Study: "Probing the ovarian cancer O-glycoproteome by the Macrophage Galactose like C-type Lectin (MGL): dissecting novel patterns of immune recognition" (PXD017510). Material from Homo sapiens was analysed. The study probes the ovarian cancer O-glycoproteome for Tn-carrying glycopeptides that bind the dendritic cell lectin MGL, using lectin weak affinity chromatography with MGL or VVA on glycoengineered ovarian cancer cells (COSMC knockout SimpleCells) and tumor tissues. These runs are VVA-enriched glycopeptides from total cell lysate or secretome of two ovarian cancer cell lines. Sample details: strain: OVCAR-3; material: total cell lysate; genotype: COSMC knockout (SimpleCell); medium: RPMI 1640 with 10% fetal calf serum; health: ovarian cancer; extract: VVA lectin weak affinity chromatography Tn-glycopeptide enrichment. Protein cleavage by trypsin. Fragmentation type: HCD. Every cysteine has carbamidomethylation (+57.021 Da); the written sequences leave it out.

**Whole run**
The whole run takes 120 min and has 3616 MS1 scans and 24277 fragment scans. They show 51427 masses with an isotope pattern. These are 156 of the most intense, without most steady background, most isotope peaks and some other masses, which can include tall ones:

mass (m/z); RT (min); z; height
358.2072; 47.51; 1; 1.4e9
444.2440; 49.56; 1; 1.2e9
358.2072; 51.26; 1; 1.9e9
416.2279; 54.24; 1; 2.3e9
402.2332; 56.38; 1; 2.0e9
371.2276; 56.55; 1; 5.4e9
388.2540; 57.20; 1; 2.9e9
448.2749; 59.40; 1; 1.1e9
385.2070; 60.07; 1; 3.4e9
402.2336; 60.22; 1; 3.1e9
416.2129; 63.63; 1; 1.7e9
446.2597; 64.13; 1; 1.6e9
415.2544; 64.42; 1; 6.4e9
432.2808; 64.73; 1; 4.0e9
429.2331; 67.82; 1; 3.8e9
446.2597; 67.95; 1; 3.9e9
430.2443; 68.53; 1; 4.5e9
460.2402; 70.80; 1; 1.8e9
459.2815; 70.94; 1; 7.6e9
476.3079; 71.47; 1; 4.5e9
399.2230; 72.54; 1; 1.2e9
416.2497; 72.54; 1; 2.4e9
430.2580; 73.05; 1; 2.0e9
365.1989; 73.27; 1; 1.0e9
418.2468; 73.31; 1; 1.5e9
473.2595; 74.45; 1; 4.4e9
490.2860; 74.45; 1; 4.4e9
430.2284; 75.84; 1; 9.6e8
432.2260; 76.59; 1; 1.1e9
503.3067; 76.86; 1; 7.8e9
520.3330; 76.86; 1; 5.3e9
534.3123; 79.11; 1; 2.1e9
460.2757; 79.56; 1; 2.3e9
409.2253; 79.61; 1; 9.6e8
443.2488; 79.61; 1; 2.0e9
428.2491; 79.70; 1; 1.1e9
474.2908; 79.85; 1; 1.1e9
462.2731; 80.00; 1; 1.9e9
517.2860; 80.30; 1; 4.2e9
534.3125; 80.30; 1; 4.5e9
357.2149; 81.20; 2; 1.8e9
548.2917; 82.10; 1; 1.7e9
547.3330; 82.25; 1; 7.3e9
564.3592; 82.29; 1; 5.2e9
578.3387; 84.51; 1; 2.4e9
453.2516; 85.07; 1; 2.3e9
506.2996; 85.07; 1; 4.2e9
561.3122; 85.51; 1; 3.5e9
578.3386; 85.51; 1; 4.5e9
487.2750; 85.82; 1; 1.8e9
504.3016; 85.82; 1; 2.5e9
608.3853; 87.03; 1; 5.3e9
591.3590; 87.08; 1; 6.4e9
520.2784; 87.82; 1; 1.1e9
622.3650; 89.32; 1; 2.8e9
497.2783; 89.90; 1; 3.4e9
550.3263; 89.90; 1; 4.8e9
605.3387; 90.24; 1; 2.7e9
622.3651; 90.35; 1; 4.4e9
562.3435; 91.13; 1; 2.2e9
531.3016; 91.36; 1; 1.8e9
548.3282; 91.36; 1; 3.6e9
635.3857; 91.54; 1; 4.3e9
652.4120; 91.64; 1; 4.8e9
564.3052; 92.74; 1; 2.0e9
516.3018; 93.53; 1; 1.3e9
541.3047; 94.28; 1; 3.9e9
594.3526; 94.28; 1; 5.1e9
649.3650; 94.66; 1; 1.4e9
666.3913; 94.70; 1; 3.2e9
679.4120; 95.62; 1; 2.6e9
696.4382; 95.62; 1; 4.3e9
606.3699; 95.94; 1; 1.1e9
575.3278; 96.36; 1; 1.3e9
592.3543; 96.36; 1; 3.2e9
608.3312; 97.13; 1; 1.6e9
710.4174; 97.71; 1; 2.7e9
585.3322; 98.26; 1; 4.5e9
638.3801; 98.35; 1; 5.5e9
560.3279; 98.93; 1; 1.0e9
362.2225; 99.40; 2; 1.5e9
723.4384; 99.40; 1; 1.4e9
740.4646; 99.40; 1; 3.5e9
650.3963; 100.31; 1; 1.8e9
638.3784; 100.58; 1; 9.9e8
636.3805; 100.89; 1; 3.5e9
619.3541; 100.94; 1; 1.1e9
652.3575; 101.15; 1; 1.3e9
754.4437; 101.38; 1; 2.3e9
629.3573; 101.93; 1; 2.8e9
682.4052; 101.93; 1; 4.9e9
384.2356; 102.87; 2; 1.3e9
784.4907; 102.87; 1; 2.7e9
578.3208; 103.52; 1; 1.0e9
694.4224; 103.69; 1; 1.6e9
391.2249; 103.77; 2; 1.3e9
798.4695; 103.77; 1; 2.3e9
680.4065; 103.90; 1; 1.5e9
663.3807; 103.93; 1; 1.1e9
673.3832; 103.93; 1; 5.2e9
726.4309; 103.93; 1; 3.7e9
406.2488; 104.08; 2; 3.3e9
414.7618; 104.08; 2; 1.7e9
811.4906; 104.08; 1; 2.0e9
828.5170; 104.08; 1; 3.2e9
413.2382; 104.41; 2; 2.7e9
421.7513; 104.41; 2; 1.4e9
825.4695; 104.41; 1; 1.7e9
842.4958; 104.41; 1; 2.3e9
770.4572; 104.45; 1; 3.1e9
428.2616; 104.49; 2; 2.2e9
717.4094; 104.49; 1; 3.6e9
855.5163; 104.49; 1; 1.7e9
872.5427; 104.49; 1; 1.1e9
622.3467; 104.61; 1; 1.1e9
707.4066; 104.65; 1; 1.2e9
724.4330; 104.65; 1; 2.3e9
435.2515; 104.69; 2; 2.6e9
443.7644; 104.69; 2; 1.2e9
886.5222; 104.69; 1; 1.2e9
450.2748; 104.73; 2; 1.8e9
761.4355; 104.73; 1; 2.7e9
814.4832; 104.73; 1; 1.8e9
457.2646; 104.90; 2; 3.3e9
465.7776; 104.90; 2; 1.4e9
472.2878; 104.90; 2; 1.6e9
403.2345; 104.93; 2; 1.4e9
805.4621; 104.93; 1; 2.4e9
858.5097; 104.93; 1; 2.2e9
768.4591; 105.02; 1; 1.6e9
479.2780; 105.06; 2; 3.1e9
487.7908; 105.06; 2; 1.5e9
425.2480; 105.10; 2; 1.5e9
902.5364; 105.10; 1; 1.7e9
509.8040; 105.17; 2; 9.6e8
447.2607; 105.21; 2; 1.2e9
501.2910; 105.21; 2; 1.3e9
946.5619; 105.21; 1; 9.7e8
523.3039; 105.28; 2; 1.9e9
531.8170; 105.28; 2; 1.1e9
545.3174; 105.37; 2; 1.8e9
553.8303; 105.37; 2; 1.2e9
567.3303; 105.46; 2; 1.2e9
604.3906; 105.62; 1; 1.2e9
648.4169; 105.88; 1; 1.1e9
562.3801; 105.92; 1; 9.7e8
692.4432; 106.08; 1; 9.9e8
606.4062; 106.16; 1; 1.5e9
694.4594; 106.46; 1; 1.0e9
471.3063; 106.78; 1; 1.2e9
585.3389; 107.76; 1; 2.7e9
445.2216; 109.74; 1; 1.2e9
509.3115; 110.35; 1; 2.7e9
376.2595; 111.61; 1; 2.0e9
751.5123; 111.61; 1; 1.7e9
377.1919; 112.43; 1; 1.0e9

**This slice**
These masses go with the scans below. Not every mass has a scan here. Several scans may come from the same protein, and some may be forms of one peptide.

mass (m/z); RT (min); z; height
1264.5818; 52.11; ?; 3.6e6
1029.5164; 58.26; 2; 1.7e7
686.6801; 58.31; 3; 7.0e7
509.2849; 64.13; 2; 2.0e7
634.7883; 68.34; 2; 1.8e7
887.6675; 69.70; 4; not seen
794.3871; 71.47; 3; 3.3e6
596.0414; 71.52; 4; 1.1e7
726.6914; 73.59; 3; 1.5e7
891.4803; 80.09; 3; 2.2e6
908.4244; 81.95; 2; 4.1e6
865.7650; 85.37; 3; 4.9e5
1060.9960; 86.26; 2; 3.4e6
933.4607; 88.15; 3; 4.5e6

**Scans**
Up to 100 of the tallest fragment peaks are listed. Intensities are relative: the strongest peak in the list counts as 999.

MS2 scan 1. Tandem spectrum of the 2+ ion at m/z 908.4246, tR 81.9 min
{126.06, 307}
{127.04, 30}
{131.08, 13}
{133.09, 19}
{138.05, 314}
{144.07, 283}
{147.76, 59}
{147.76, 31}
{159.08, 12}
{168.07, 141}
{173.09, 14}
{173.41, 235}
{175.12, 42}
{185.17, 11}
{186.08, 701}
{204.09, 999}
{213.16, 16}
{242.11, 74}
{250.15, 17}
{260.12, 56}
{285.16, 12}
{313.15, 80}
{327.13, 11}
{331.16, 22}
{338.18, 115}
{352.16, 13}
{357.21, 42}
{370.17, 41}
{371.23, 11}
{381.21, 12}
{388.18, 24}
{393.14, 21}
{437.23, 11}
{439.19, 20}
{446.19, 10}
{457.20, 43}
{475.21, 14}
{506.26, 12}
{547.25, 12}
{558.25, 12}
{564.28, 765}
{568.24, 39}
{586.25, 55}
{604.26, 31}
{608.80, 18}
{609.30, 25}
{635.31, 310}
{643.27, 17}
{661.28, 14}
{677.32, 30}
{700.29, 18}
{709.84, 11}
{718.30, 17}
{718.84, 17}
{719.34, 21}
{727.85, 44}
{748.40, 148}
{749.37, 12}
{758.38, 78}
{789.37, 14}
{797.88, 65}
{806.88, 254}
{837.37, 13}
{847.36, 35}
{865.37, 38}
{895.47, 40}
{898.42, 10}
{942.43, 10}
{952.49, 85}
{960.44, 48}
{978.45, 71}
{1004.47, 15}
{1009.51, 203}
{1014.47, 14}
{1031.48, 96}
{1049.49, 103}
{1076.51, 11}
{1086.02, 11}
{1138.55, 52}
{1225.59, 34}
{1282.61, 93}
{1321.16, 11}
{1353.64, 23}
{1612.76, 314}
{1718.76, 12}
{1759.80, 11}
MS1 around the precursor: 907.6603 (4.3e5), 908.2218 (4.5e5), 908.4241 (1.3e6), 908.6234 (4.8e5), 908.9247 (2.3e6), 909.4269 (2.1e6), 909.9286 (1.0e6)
Matches:
#1 SATAGSEGGFLAPEYR plus O-linked sugar of composition HexNAc1 (+203.079 Da), site not determined: 90%
From: Fibrillin-2 (FBN2, P35556)
Peak identities: y1 175.12; y2 338.18; y4 564.28; y5 635.31; y6 748.40; y7 895.47; y8 952.49; y9 1009.51; y10 1138.55; y11 1225.59; y12 1282.61; y13 1353.64; y13^2+ 677.32; y14^2+ 727.85; b2 159.08; b3 260.12; b4 331.16; b5 388.18; b6 475.21; b7 604.26; b8 661.28; b9 718.30; b10 865.37; b11 978.45; b12 1049.49; y4-17 547.25; y14-18^2+ 718.84; y14-17^2+ 719.34; b3-18 242.11; b4-18 313.15; b5-18 370.17; b6-18 457.20; b7-18 586.25; b8-18 643.27; b9-18 700.29; b10-18 847.36; b11-18 960.44; b12-18 1031.48; a2 131.08; a10 837.37; ox HexNAc fragment 138.05; ox HexNAc fragment 144.07; ox HexNAc-2H2O 168.07; ox HexNAc-H2O 186.08; ox HexNAc 204.09; Y0^2+ 806.88; Y0 1612.76; int. AT 173.09

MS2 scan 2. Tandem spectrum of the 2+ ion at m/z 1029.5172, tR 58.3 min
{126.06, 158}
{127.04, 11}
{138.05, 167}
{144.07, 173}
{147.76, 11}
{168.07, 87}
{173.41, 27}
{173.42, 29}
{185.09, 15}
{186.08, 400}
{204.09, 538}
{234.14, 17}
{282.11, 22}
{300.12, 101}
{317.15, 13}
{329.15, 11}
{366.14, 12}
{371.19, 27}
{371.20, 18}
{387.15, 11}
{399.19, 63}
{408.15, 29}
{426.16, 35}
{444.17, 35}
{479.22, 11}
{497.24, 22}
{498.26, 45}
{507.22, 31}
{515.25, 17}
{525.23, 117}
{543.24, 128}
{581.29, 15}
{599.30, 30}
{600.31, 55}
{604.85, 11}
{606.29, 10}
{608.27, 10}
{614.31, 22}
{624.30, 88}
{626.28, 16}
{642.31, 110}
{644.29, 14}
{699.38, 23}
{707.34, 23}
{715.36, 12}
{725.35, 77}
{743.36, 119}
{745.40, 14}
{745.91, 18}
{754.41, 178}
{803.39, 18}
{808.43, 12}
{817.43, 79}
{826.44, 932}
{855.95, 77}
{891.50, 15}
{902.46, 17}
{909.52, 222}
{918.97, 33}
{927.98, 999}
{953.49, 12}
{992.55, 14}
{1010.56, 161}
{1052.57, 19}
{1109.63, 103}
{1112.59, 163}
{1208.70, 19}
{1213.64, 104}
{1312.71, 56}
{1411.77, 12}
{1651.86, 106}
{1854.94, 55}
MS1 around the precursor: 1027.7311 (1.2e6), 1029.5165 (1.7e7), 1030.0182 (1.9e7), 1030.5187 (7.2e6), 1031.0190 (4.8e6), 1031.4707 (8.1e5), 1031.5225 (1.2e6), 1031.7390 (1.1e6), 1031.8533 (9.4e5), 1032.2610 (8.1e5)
Matches:
#1 GS[HexNAc]PS[HexNAc]DVVTPIVTQHSK: 35%
From: Dyslexia-associated protein KIAA0319-like protein (KIAA0319L, Q8IZA0), if the peptide is right
Peak identities: y2 234.14; y3 371.20; y5 600.31; y6 699.38; y8 909.52; y9 1010.56; y10 1109.63; y11 1208.70; y11^2+ 604.85; y14^2+ 855.95; y8-18 891.50; y9-18 992.55

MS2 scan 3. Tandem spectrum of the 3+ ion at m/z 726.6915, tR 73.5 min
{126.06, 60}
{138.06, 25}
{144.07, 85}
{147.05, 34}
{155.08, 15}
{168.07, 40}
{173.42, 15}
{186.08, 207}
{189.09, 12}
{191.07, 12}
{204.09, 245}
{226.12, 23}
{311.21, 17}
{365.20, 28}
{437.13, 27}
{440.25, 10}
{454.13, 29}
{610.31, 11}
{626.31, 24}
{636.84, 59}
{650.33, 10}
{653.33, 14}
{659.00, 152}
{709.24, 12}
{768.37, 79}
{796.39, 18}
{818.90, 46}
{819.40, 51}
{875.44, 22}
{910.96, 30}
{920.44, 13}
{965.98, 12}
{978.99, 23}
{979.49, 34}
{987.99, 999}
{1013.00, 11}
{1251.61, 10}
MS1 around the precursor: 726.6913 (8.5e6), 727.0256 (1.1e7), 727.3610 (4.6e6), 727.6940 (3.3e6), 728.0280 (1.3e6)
Matches:
#1 GPALT[HexNAc]PIRDEEWGGHSPR: 25%
From: Lipolysis-stimulated lipoprotein receptor (LSR, Q86X29), if the peptide is right
Peak identities: y6 610.31; y7 796.39; y13^2+ 768.37; y14^2+ 920.44; b2 155.08; b3 226.12

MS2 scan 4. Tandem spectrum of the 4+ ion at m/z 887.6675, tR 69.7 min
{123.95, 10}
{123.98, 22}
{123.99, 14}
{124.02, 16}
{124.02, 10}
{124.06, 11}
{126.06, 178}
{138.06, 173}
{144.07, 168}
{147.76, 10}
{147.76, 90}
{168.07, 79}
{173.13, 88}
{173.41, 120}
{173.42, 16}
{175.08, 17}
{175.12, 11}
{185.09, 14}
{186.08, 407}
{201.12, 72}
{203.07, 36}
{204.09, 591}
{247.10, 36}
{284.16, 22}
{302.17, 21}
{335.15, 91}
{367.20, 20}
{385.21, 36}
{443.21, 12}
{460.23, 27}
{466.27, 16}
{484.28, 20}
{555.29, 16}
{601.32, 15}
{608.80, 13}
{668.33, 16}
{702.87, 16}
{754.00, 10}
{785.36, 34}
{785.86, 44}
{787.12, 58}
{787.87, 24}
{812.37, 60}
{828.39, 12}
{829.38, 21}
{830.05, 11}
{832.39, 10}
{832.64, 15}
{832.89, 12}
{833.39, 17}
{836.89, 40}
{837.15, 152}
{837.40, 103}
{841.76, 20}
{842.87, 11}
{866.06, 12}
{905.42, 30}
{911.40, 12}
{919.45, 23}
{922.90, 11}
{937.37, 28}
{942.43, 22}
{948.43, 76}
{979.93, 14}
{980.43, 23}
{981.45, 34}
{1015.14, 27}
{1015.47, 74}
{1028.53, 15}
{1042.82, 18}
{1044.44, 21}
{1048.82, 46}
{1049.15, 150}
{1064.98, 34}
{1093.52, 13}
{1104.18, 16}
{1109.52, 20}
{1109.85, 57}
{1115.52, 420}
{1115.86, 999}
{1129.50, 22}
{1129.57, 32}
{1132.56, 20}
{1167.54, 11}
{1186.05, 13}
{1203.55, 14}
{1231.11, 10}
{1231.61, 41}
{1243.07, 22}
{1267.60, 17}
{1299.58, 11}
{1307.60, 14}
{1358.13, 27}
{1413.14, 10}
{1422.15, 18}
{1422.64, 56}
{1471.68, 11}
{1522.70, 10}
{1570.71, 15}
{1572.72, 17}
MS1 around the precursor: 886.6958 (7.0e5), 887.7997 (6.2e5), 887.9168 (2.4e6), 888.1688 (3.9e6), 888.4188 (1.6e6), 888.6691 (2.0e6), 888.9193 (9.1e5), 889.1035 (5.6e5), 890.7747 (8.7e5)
Matches:
#1 TVTTVETQNLEGLHHDGQFCHKPCPPGER, carrying O-linked sugar of composition HexNAc1 (+203.079 Da) at an undetermined site: 90%
From: Tumor necrosis factor receptor superfamily member 6 (FAS, P25445)
Peak identities: y1 175.12; y5 555.29; y7 812.37; y13^2+ 785.36; y14^2+ 842.87; y15^2+ 911.40; y16^2+ 979.93; y18^2+ 1064.98; y19^2+ 1129.50; y20^2+ 1186.05; y21^2+ 1243.07; y23^3+ 905.42; y24^2+ 1422.15; y24^3+ 948.43; y25^2+ 1471.68; y25^3+ 981.45; y26^3+ 1015.14; y27^2+ 1572.72; y27^3+ 1048.82; b2 201.12; b3 302.17; y24-18^2+ 1413.14; b3-18 284.16; b4-18 385.21; b5-18 484.28; a2 173.13; ox HexNAc fragment 138.06; ox HexNAc fragment 144.07; ox HexNAc-2H2O 168.07; ox HexNAc-H2O 186.08; ox HexNAc 204.09; Y0^4+ 836.89; Y0^3+ 1115.52; y13^2+ isotope 785.86; Y0^4+ isotope 837.15; Y0^4+ 2nd isotope 837.40; y16^2+ isotope 980.43; y26^3+ isotope 1015.47; y27^3+ isotope 1049.15; Y0^3+ isotope 1115.86; y24^2+ isotope 1422.64

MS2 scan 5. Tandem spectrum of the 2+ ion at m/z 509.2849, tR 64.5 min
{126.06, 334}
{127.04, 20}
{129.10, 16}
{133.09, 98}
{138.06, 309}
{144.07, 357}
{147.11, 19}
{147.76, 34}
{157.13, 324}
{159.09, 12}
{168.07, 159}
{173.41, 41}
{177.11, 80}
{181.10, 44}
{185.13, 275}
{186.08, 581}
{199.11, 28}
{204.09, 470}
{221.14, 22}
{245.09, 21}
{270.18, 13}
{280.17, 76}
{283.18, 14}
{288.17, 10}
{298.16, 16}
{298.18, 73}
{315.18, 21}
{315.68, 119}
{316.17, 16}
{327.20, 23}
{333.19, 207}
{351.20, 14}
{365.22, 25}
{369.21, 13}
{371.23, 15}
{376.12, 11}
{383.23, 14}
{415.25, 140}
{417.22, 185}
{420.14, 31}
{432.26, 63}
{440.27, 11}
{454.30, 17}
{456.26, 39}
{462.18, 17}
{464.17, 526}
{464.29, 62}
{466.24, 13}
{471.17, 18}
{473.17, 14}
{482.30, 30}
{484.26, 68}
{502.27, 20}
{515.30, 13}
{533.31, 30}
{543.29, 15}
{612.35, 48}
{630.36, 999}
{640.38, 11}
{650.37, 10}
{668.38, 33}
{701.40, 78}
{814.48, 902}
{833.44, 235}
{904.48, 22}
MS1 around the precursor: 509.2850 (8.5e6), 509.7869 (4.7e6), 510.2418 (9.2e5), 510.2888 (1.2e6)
Matches:
#1 IAPT[Glycan:O-HexNAc1]VWK: 90%
From: Sulfhydryl oxidase 1 (QSOX1, O00391)
Peak identities: y1 147.11; y2 333.19; y3 432.26; y4 533.31; y5 630.36; y5^2+ 315.68; y6 701.40; y6^2+ 351.20; b2 185.13; b4 383.23; b5 482.30; b6 668.38; y1-18 129.10; y2-18 315.18; y2-17 316.17; y4-18 515.30; y5-18 612.35; b4-18 365.22; b5-18 464.29; b6-18 650.37; a2 157.13; a5 454.30; a6 640.38; ox HexNAc fragment 138.06; ox HexNAc fragment 144.07; ox HexNAc-2H2O 168.07; ox HexNAc-H2O 186.08; ox HexNAc 204.09; Y0 814.48; int. PT-18 181.10; int. PT 199.11; int. PTV-18 280.17; int. PTV 298.18; int. APTV 369.21; int. PTVW 484.26; Imm-W 159.09

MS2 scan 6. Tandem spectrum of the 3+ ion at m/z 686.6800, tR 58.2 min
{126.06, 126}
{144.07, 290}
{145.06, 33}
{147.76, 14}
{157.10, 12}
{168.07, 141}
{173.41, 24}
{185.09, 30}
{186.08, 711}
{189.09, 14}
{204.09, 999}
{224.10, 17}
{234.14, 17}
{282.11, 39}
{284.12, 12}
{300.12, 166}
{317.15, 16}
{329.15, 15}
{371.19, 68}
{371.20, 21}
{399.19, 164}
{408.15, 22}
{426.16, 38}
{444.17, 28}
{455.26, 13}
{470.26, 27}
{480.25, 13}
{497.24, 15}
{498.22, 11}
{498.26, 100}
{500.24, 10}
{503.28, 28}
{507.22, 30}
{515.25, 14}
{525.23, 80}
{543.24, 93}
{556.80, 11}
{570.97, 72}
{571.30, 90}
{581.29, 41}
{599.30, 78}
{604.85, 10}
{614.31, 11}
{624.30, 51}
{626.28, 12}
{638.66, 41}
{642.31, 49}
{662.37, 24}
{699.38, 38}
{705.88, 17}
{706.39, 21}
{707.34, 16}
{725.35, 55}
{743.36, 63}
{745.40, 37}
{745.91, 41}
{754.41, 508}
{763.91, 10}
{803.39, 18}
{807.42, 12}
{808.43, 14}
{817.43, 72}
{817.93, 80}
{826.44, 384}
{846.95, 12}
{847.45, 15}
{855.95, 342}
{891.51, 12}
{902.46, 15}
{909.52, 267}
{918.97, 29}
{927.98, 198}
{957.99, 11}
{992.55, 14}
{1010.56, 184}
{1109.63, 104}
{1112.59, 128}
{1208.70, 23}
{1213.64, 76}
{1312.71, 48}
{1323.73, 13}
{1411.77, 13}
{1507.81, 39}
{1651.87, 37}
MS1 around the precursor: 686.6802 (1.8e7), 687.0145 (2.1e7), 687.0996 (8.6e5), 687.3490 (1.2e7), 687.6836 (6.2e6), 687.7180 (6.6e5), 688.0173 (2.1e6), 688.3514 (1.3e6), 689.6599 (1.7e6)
Matches:
#1 GS[HexNAc]PS[HexNAc]DVVTPIVTQHSK: 85%
From: Dyslexia-associated protein KIAA0319-like protein (KIAA0319L, Q8IZA0)
Peak identities: y2 234.14; y3 371.20; y6 699.38; y8 909.52; y8^2+ 455.26; y9 1010.56; y10 1109.63; y11 1208.70; y11^2+ 604.85; y12 1323.73; y12^2+ 662.37; y13^2+ 807.42; y14^2+ 855.95; y14^3+ 570.97; y8-18 891.51; y9-18 992.55; y14-18^2+ 846.95; y14^3+ isotope 571.30; y14-18^2+ isotope 847.45

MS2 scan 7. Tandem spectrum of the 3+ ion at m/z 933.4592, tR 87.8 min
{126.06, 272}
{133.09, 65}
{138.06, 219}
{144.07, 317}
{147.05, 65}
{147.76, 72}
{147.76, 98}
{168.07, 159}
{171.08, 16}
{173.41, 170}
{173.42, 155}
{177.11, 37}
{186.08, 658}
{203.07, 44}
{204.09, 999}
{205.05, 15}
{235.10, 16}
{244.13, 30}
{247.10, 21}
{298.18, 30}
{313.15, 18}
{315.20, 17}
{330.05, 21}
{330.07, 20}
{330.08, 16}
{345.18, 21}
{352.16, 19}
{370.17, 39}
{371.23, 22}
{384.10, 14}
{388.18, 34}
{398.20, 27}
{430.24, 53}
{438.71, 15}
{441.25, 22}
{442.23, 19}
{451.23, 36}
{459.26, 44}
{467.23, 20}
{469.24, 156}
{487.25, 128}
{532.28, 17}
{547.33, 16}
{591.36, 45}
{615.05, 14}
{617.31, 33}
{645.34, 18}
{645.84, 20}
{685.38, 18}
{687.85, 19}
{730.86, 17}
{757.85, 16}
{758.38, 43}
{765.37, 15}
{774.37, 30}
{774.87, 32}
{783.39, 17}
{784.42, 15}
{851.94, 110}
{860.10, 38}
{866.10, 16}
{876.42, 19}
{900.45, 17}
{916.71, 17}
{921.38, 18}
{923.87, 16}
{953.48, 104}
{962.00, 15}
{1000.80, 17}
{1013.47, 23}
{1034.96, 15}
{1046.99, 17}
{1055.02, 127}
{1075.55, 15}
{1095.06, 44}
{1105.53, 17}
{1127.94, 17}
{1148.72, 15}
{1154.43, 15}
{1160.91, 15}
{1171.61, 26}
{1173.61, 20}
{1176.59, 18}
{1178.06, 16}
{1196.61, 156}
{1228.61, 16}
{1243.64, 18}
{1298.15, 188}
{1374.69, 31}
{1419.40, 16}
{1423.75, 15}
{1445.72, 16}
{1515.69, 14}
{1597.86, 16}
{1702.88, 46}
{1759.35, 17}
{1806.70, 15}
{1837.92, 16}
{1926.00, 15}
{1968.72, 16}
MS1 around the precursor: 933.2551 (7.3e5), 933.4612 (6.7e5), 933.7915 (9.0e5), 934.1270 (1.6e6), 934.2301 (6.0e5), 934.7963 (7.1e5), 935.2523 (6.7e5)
Matches: unassigned

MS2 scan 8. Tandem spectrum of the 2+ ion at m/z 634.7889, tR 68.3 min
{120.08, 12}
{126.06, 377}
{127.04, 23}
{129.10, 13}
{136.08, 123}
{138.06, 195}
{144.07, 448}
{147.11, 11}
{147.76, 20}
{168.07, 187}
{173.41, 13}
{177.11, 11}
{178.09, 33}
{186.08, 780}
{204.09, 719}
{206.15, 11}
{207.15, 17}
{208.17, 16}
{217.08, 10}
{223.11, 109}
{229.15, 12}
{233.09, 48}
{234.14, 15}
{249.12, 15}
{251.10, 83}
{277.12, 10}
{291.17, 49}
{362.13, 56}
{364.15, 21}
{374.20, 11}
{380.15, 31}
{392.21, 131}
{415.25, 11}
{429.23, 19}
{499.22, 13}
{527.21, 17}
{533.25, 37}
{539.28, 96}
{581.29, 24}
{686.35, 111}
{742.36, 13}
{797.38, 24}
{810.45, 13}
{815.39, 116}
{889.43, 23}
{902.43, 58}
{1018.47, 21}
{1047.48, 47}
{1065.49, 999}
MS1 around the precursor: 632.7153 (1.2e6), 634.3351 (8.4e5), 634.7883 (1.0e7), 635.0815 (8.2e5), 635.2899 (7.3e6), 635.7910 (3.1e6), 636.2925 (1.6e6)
Matches:
#1 YSEFFTGSK, carrying O-linked sugar of composition HexNAc1 (+203.079 Da) at an undetermined site: 90%
From: 45 kDa calcium-binding protein (SDF4, Q9BRK5)
Peak identities: y1 147.11; y2 234.14; y3 291.17; y4 392.21; y5 539.28; y6 686.35; y7 815.39; y8 902.43; b2 251.10; b3 380.15; b4 527.21; y1-18 129.10; y4-18 374.20; y7-18 797.38; b2-18 233.09; b3-18 362.13; a2 223.11; a4 499.22; ox HexNAc fragment 138.06; ox HexNAc fragment 144.07; ox HexNAc-2H2O 168.07; ox HexNAc-H2O 186.08; ox HexNAc 204.09; Y0^2+ 533.25; Y0 1065.49; int. SE 217.08; int. FT 249.12; int. EF 277.12; int. SEF 364.15; Imm-F 120.08; Imm-Y 136.08

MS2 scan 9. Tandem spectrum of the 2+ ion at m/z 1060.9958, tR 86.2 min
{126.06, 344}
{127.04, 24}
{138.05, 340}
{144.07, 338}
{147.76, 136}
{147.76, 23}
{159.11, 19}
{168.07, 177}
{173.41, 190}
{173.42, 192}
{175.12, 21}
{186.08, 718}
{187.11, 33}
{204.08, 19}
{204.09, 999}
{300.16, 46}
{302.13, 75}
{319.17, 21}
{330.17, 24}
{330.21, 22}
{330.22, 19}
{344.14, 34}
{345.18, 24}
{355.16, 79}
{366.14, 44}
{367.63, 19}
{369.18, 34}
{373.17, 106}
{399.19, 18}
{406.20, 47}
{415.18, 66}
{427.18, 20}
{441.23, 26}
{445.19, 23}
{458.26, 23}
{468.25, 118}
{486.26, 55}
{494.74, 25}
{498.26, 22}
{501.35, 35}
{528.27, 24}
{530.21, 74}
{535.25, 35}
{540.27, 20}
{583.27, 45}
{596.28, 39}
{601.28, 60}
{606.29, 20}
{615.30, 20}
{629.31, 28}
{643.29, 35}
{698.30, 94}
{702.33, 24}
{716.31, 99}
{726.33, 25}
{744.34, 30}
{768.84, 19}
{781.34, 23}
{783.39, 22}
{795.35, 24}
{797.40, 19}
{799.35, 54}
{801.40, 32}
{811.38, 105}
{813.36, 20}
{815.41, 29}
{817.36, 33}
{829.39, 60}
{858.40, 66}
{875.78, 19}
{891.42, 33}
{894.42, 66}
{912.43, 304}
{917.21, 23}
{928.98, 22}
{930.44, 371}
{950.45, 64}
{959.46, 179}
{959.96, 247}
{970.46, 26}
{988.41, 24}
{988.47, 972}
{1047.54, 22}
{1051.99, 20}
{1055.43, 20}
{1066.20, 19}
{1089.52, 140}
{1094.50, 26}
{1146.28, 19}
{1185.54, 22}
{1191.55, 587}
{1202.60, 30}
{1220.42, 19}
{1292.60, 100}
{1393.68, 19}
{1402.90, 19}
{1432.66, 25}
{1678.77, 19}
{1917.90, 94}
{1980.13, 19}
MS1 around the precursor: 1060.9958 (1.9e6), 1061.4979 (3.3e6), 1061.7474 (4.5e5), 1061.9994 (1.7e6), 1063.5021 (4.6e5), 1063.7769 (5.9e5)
Matches:
#1 SVDALDDLTPPST[HexNAc]AESGSR: 50%
#2 SVDALDDLTPPS[HexNAc]TAESGSR: 35%
The doubt is over which residue is modified.
From: Lipolysis-stimulated lipoprotein receptor (LSR, Q86X29)
Peak identities for the first candidate: y1 175.12; y3 319.17; y4 406.20; y5 535.25; y6 606.29; y9 1094.50; y10 1191.55; y10^2+ 596.28; y11 1292.60; b2 187.11; b3 302.13; b4 373.17; b5 486.26; b6 601.28; b7 716.31; b8 829.39; b9 930.44; b4-18 355.16; b5-18 468.25; b6-18 583.27; b7-18 698.30; b8-18 811.38; b9-18 912.43; a2 159.11; a4 345.18; a5 458.26; a8 801.40; precursor-18^2+ 1051.99; int. DAL 300.16; int. DLT 330.17; int. LDD 344.14; int. DALD 415.18; int. DDLT 445.19

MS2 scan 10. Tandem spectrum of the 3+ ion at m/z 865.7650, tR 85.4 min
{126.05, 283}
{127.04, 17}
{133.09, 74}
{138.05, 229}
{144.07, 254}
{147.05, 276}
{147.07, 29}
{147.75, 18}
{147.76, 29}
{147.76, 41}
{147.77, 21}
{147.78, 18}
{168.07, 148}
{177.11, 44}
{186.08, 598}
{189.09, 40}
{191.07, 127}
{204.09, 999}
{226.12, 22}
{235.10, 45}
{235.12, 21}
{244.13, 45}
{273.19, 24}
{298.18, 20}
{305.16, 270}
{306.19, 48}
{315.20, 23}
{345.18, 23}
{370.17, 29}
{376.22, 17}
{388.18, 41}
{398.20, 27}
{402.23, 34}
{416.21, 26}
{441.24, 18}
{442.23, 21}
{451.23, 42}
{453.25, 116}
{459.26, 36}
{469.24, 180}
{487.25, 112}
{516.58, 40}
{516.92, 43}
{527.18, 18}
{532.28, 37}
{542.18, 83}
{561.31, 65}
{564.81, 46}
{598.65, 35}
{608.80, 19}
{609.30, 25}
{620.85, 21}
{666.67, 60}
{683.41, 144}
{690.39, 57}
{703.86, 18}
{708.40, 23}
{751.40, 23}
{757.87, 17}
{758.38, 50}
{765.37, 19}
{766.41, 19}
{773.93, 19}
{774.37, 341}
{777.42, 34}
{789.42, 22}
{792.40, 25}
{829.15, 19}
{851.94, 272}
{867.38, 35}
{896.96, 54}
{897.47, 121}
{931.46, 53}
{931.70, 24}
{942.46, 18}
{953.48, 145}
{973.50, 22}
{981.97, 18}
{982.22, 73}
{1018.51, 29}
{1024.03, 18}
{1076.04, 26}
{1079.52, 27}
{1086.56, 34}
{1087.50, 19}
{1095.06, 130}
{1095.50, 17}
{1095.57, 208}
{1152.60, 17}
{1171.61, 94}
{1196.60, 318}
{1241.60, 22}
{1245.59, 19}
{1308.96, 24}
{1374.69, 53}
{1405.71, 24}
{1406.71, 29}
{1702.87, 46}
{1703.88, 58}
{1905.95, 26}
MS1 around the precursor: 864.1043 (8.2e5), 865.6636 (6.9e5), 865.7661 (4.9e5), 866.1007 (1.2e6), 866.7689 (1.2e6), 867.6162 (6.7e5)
Matches: not identified

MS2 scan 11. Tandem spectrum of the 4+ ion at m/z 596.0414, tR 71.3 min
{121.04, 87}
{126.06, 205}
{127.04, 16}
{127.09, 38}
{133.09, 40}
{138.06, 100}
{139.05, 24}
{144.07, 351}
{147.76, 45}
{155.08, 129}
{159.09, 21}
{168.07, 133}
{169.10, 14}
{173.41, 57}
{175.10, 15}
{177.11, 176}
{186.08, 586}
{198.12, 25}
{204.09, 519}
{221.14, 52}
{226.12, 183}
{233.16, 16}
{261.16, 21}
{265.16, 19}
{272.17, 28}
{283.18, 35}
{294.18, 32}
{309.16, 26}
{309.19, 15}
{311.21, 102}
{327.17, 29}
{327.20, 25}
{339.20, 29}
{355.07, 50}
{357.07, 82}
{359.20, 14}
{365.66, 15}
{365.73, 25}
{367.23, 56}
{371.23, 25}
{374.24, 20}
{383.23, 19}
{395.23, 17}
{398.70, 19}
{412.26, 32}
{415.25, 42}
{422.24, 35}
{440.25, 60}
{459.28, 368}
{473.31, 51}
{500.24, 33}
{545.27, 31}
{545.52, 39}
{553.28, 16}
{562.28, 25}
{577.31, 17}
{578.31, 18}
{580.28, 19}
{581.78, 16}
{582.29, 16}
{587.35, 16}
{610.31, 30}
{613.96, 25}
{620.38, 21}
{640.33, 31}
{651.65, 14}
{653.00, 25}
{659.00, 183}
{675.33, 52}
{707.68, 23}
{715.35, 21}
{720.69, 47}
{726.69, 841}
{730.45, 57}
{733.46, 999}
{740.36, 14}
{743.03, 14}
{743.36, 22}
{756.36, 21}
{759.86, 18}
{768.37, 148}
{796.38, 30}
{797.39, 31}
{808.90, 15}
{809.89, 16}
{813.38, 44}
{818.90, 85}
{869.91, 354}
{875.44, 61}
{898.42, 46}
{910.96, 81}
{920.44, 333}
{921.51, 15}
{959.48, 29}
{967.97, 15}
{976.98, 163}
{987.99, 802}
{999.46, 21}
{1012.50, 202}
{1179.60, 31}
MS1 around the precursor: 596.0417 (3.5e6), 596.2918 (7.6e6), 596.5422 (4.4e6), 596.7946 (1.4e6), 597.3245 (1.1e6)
Matches:
#1 GPALTPIRDEEWGGHSPR with O-linked sugar of composition HexNAc2 (+406.159 Da) (unlocalised): 90%
From: Lipolysis-stimulated lipoprotein receptor (LSR, Q86X29)
Peak identities: y2 272.17; y3 359.20; y5 553.28; y6 610.31; y7 796.38; y7^2+ 398.70; y13^2+ 768.37; y14^2+ 818.90; y15^2+ 875.44; y16^2+ 910.96; y17^2+ 959.48; b2 155.08; b3 226.12; b4 339.20; b5 440.25; b9 921.51; b11 1179.60; b15^2+ 808.90; y13-17^2+ 759.86; y14-18^2+ 809.89; b5-18 422.24; a2 127.09; a3 198.12; a4 311.21; a5 412.26; ox HexNAc fragment 138.06; ox HexNAc fragment 144.07; ox HexNAc-2H2O 168.07; ox HexNAc-H2O 186.08; ox HexNAc 204.09; Y1^4+ 545.27; Y0^3+ 659.00; Y1^3+ 726.69; Y0^2+ 987.99; int. PA 169.10; int. PALT 383.23; int. PIRDEE 740.36; Imm-W 159.09; Y1^4+ isotope 545.52; y7 isotope 797.39

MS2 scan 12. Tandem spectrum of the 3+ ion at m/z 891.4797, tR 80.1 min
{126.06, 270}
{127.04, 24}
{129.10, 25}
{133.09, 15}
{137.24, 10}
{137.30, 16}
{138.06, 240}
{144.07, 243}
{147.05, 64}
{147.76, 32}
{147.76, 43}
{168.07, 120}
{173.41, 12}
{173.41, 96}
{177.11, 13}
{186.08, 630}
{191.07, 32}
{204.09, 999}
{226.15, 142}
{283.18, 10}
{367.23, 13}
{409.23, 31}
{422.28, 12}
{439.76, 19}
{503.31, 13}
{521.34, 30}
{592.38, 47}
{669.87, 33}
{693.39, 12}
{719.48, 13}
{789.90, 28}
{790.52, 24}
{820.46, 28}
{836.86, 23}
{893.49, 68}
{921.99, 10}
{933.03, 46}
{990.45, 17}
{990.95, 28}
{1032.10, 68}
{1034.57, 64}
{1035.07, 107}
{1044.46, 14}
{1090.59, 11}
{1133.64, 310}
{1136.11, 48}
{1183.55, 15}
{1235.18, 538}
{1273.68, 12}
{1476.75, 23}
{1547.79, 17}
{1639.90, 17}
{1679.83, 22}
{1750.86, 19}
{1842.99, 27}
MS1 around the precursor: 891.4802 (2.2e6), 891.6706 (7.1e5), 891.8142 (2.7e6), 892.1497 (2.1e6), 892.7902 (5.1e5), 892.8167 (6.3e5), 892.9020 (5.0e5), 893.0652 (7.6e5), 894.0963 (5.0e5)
Matches: no confident match

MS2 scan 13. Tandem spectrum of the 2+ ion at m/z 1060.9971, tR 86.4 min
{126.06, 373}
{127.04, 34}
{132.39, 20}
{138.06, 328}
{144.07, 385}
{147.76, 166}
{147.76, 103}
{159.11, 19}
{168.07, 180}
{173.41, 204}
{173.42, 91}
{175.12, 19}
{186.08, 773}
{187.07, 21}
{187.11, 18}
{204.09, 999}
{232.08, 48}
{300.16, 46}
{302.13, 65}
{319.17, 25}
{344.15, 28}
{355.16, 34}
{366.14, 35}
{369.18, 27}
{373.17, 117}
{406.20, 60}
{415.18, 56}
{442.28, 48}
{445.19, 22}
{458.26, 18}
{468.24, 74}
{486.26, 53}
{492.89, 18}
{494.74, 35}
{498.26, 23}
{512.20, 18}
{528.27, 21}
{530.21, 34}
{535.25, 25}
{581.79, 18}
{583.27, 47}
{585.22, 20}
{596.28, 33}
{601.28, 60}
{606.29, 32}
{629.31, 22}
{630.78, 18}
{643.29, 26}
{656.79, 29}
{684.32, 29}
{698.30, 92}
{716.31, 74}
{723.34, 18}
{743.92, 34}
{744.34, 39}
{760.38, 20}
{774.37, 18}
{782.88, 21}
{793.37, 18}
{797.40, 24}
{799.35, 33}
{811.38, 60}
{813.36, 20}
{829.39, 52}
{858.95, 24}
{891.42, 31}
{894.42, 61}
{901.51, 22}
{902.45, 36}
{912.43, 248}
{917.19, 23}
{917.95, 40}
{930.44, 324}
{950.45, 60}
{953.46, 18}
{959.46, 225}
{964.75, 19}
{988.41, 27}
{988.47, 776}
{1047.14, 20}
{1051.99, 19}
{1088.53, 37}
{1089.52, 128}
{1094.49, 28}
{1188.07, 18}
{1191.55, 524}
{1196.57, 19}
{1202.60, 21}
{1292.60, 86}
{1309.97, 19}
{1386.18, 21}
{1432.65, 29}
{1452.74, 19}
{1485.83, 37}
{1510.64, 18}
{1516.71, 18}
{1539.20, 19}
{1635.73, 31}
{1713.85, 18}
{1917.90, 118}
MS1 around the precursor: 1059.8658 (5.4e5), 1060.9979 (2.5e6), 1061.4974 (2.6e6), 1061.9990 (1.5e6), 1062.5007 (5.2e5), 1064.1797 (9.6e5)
Matches:
#1 SVDALDDLTPPST[HexNAc]AESGSR: 50%
#2 SVDALDDLTPPS[HexNAc]TAESGSR: 35%
The doubt is over which residue is modified.
From: Lipolysis-stimulated lipoprotein receptor (LSR, Q86X29)
Peak identities for the first candidate: y1 175.12; y3 319.17; y4 406.20; y5 535.25; y6 606.29; y9 1094.49; y10 1191.55; y10^2+ 596.28; y11 1292.60; y14 1635.73; b2 187.11; b3 302.13; b4 373.17; b5 486.26; b6 601.28; b7 716.31; b8 829.39; b9 930.44; b4-18 355.16; b5-18 468.24; b6-18 583.27; b7-18 698.30; b8-18 811.38; b9-18 912.43; a2 159.11; a5 458.26; a9 902.45; precursor-18^2+ 1051.99; int. DAL 300.16; int. LDD 344.15; int. DALD 415.18; int. DDLT 445.19

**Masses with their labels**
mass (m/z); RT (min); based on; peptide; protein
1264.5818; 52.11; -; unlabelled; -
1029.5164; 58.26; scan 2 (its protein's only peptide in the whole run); GS[HexNAc]PS[HexNAc]DVVTPIVTQHSK (only a guess); KIAA0319L, if the peptide is right (rests on one peptide)
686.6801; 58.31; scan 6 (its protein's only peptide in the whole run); GS[HexNAc]PS[HexNAc]DVVTPIVTQHSK; KIAA0319L (rests on one peptide)
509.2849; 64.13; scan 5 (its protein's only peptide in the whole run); IAPT[Glycan:O-HexNAc1]VWK; QSOX1 (rests on one peptide)
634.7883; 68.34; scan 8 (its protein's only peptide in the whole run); YSEFFTGSK, carrying O-linked sugar of composition HexNAc1 (+203.079 Da) at an undetermined site; SDF4 (rests on one peptide)
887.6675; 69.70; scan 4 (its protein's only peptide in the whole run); TVTTVETQNLEGLHHDGQFCHKPCPPGER plus O-linked sugar of composition HexNAc1 (+203.079 Da), site not determined; FAS (rests on one peptide)
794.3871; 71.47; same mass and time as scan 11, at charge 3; GPALTPIRDEEWGGHSPR, carrying O-linked sugar of composition HexNAc2 (+406.159 Da) at an undetermined site; LSR
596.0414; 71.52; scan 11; GPALTPIRDEEWGGHSPR with O-linked sugar of composition HexNAc2 (+406.159 Da); the site is not settled; LSR
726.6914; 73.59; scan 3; GPALT[HexNAc]PIRDEEWGGHSPR (only a guess); LSR, if the peptide is right
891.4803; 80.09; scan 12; unlabelled; -
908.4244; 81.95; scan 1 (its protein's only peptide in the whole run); SATAGSEGGFLAPEYR, carrying O-linked sugar of composition HexNAc1 (+203.079 Da) at an undetermined site; FBN2 (rests on one peptide)
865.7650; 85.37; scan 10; unlabelled; -
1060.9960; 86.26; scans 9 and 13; SVDALDDLTPPST[HexNAc]AESGSR (site uncertain); LSR
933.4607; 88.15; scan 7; unlabelled; -

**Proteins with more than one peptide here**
- Scans 9, 11 and 13: 2 peptides of Lipolysis-stimulated lipoprotein receptor (LSR, Q86X29). These scans cover residues 449-466 and 493-511 of its 649 residues. Scan 3 may belong here too.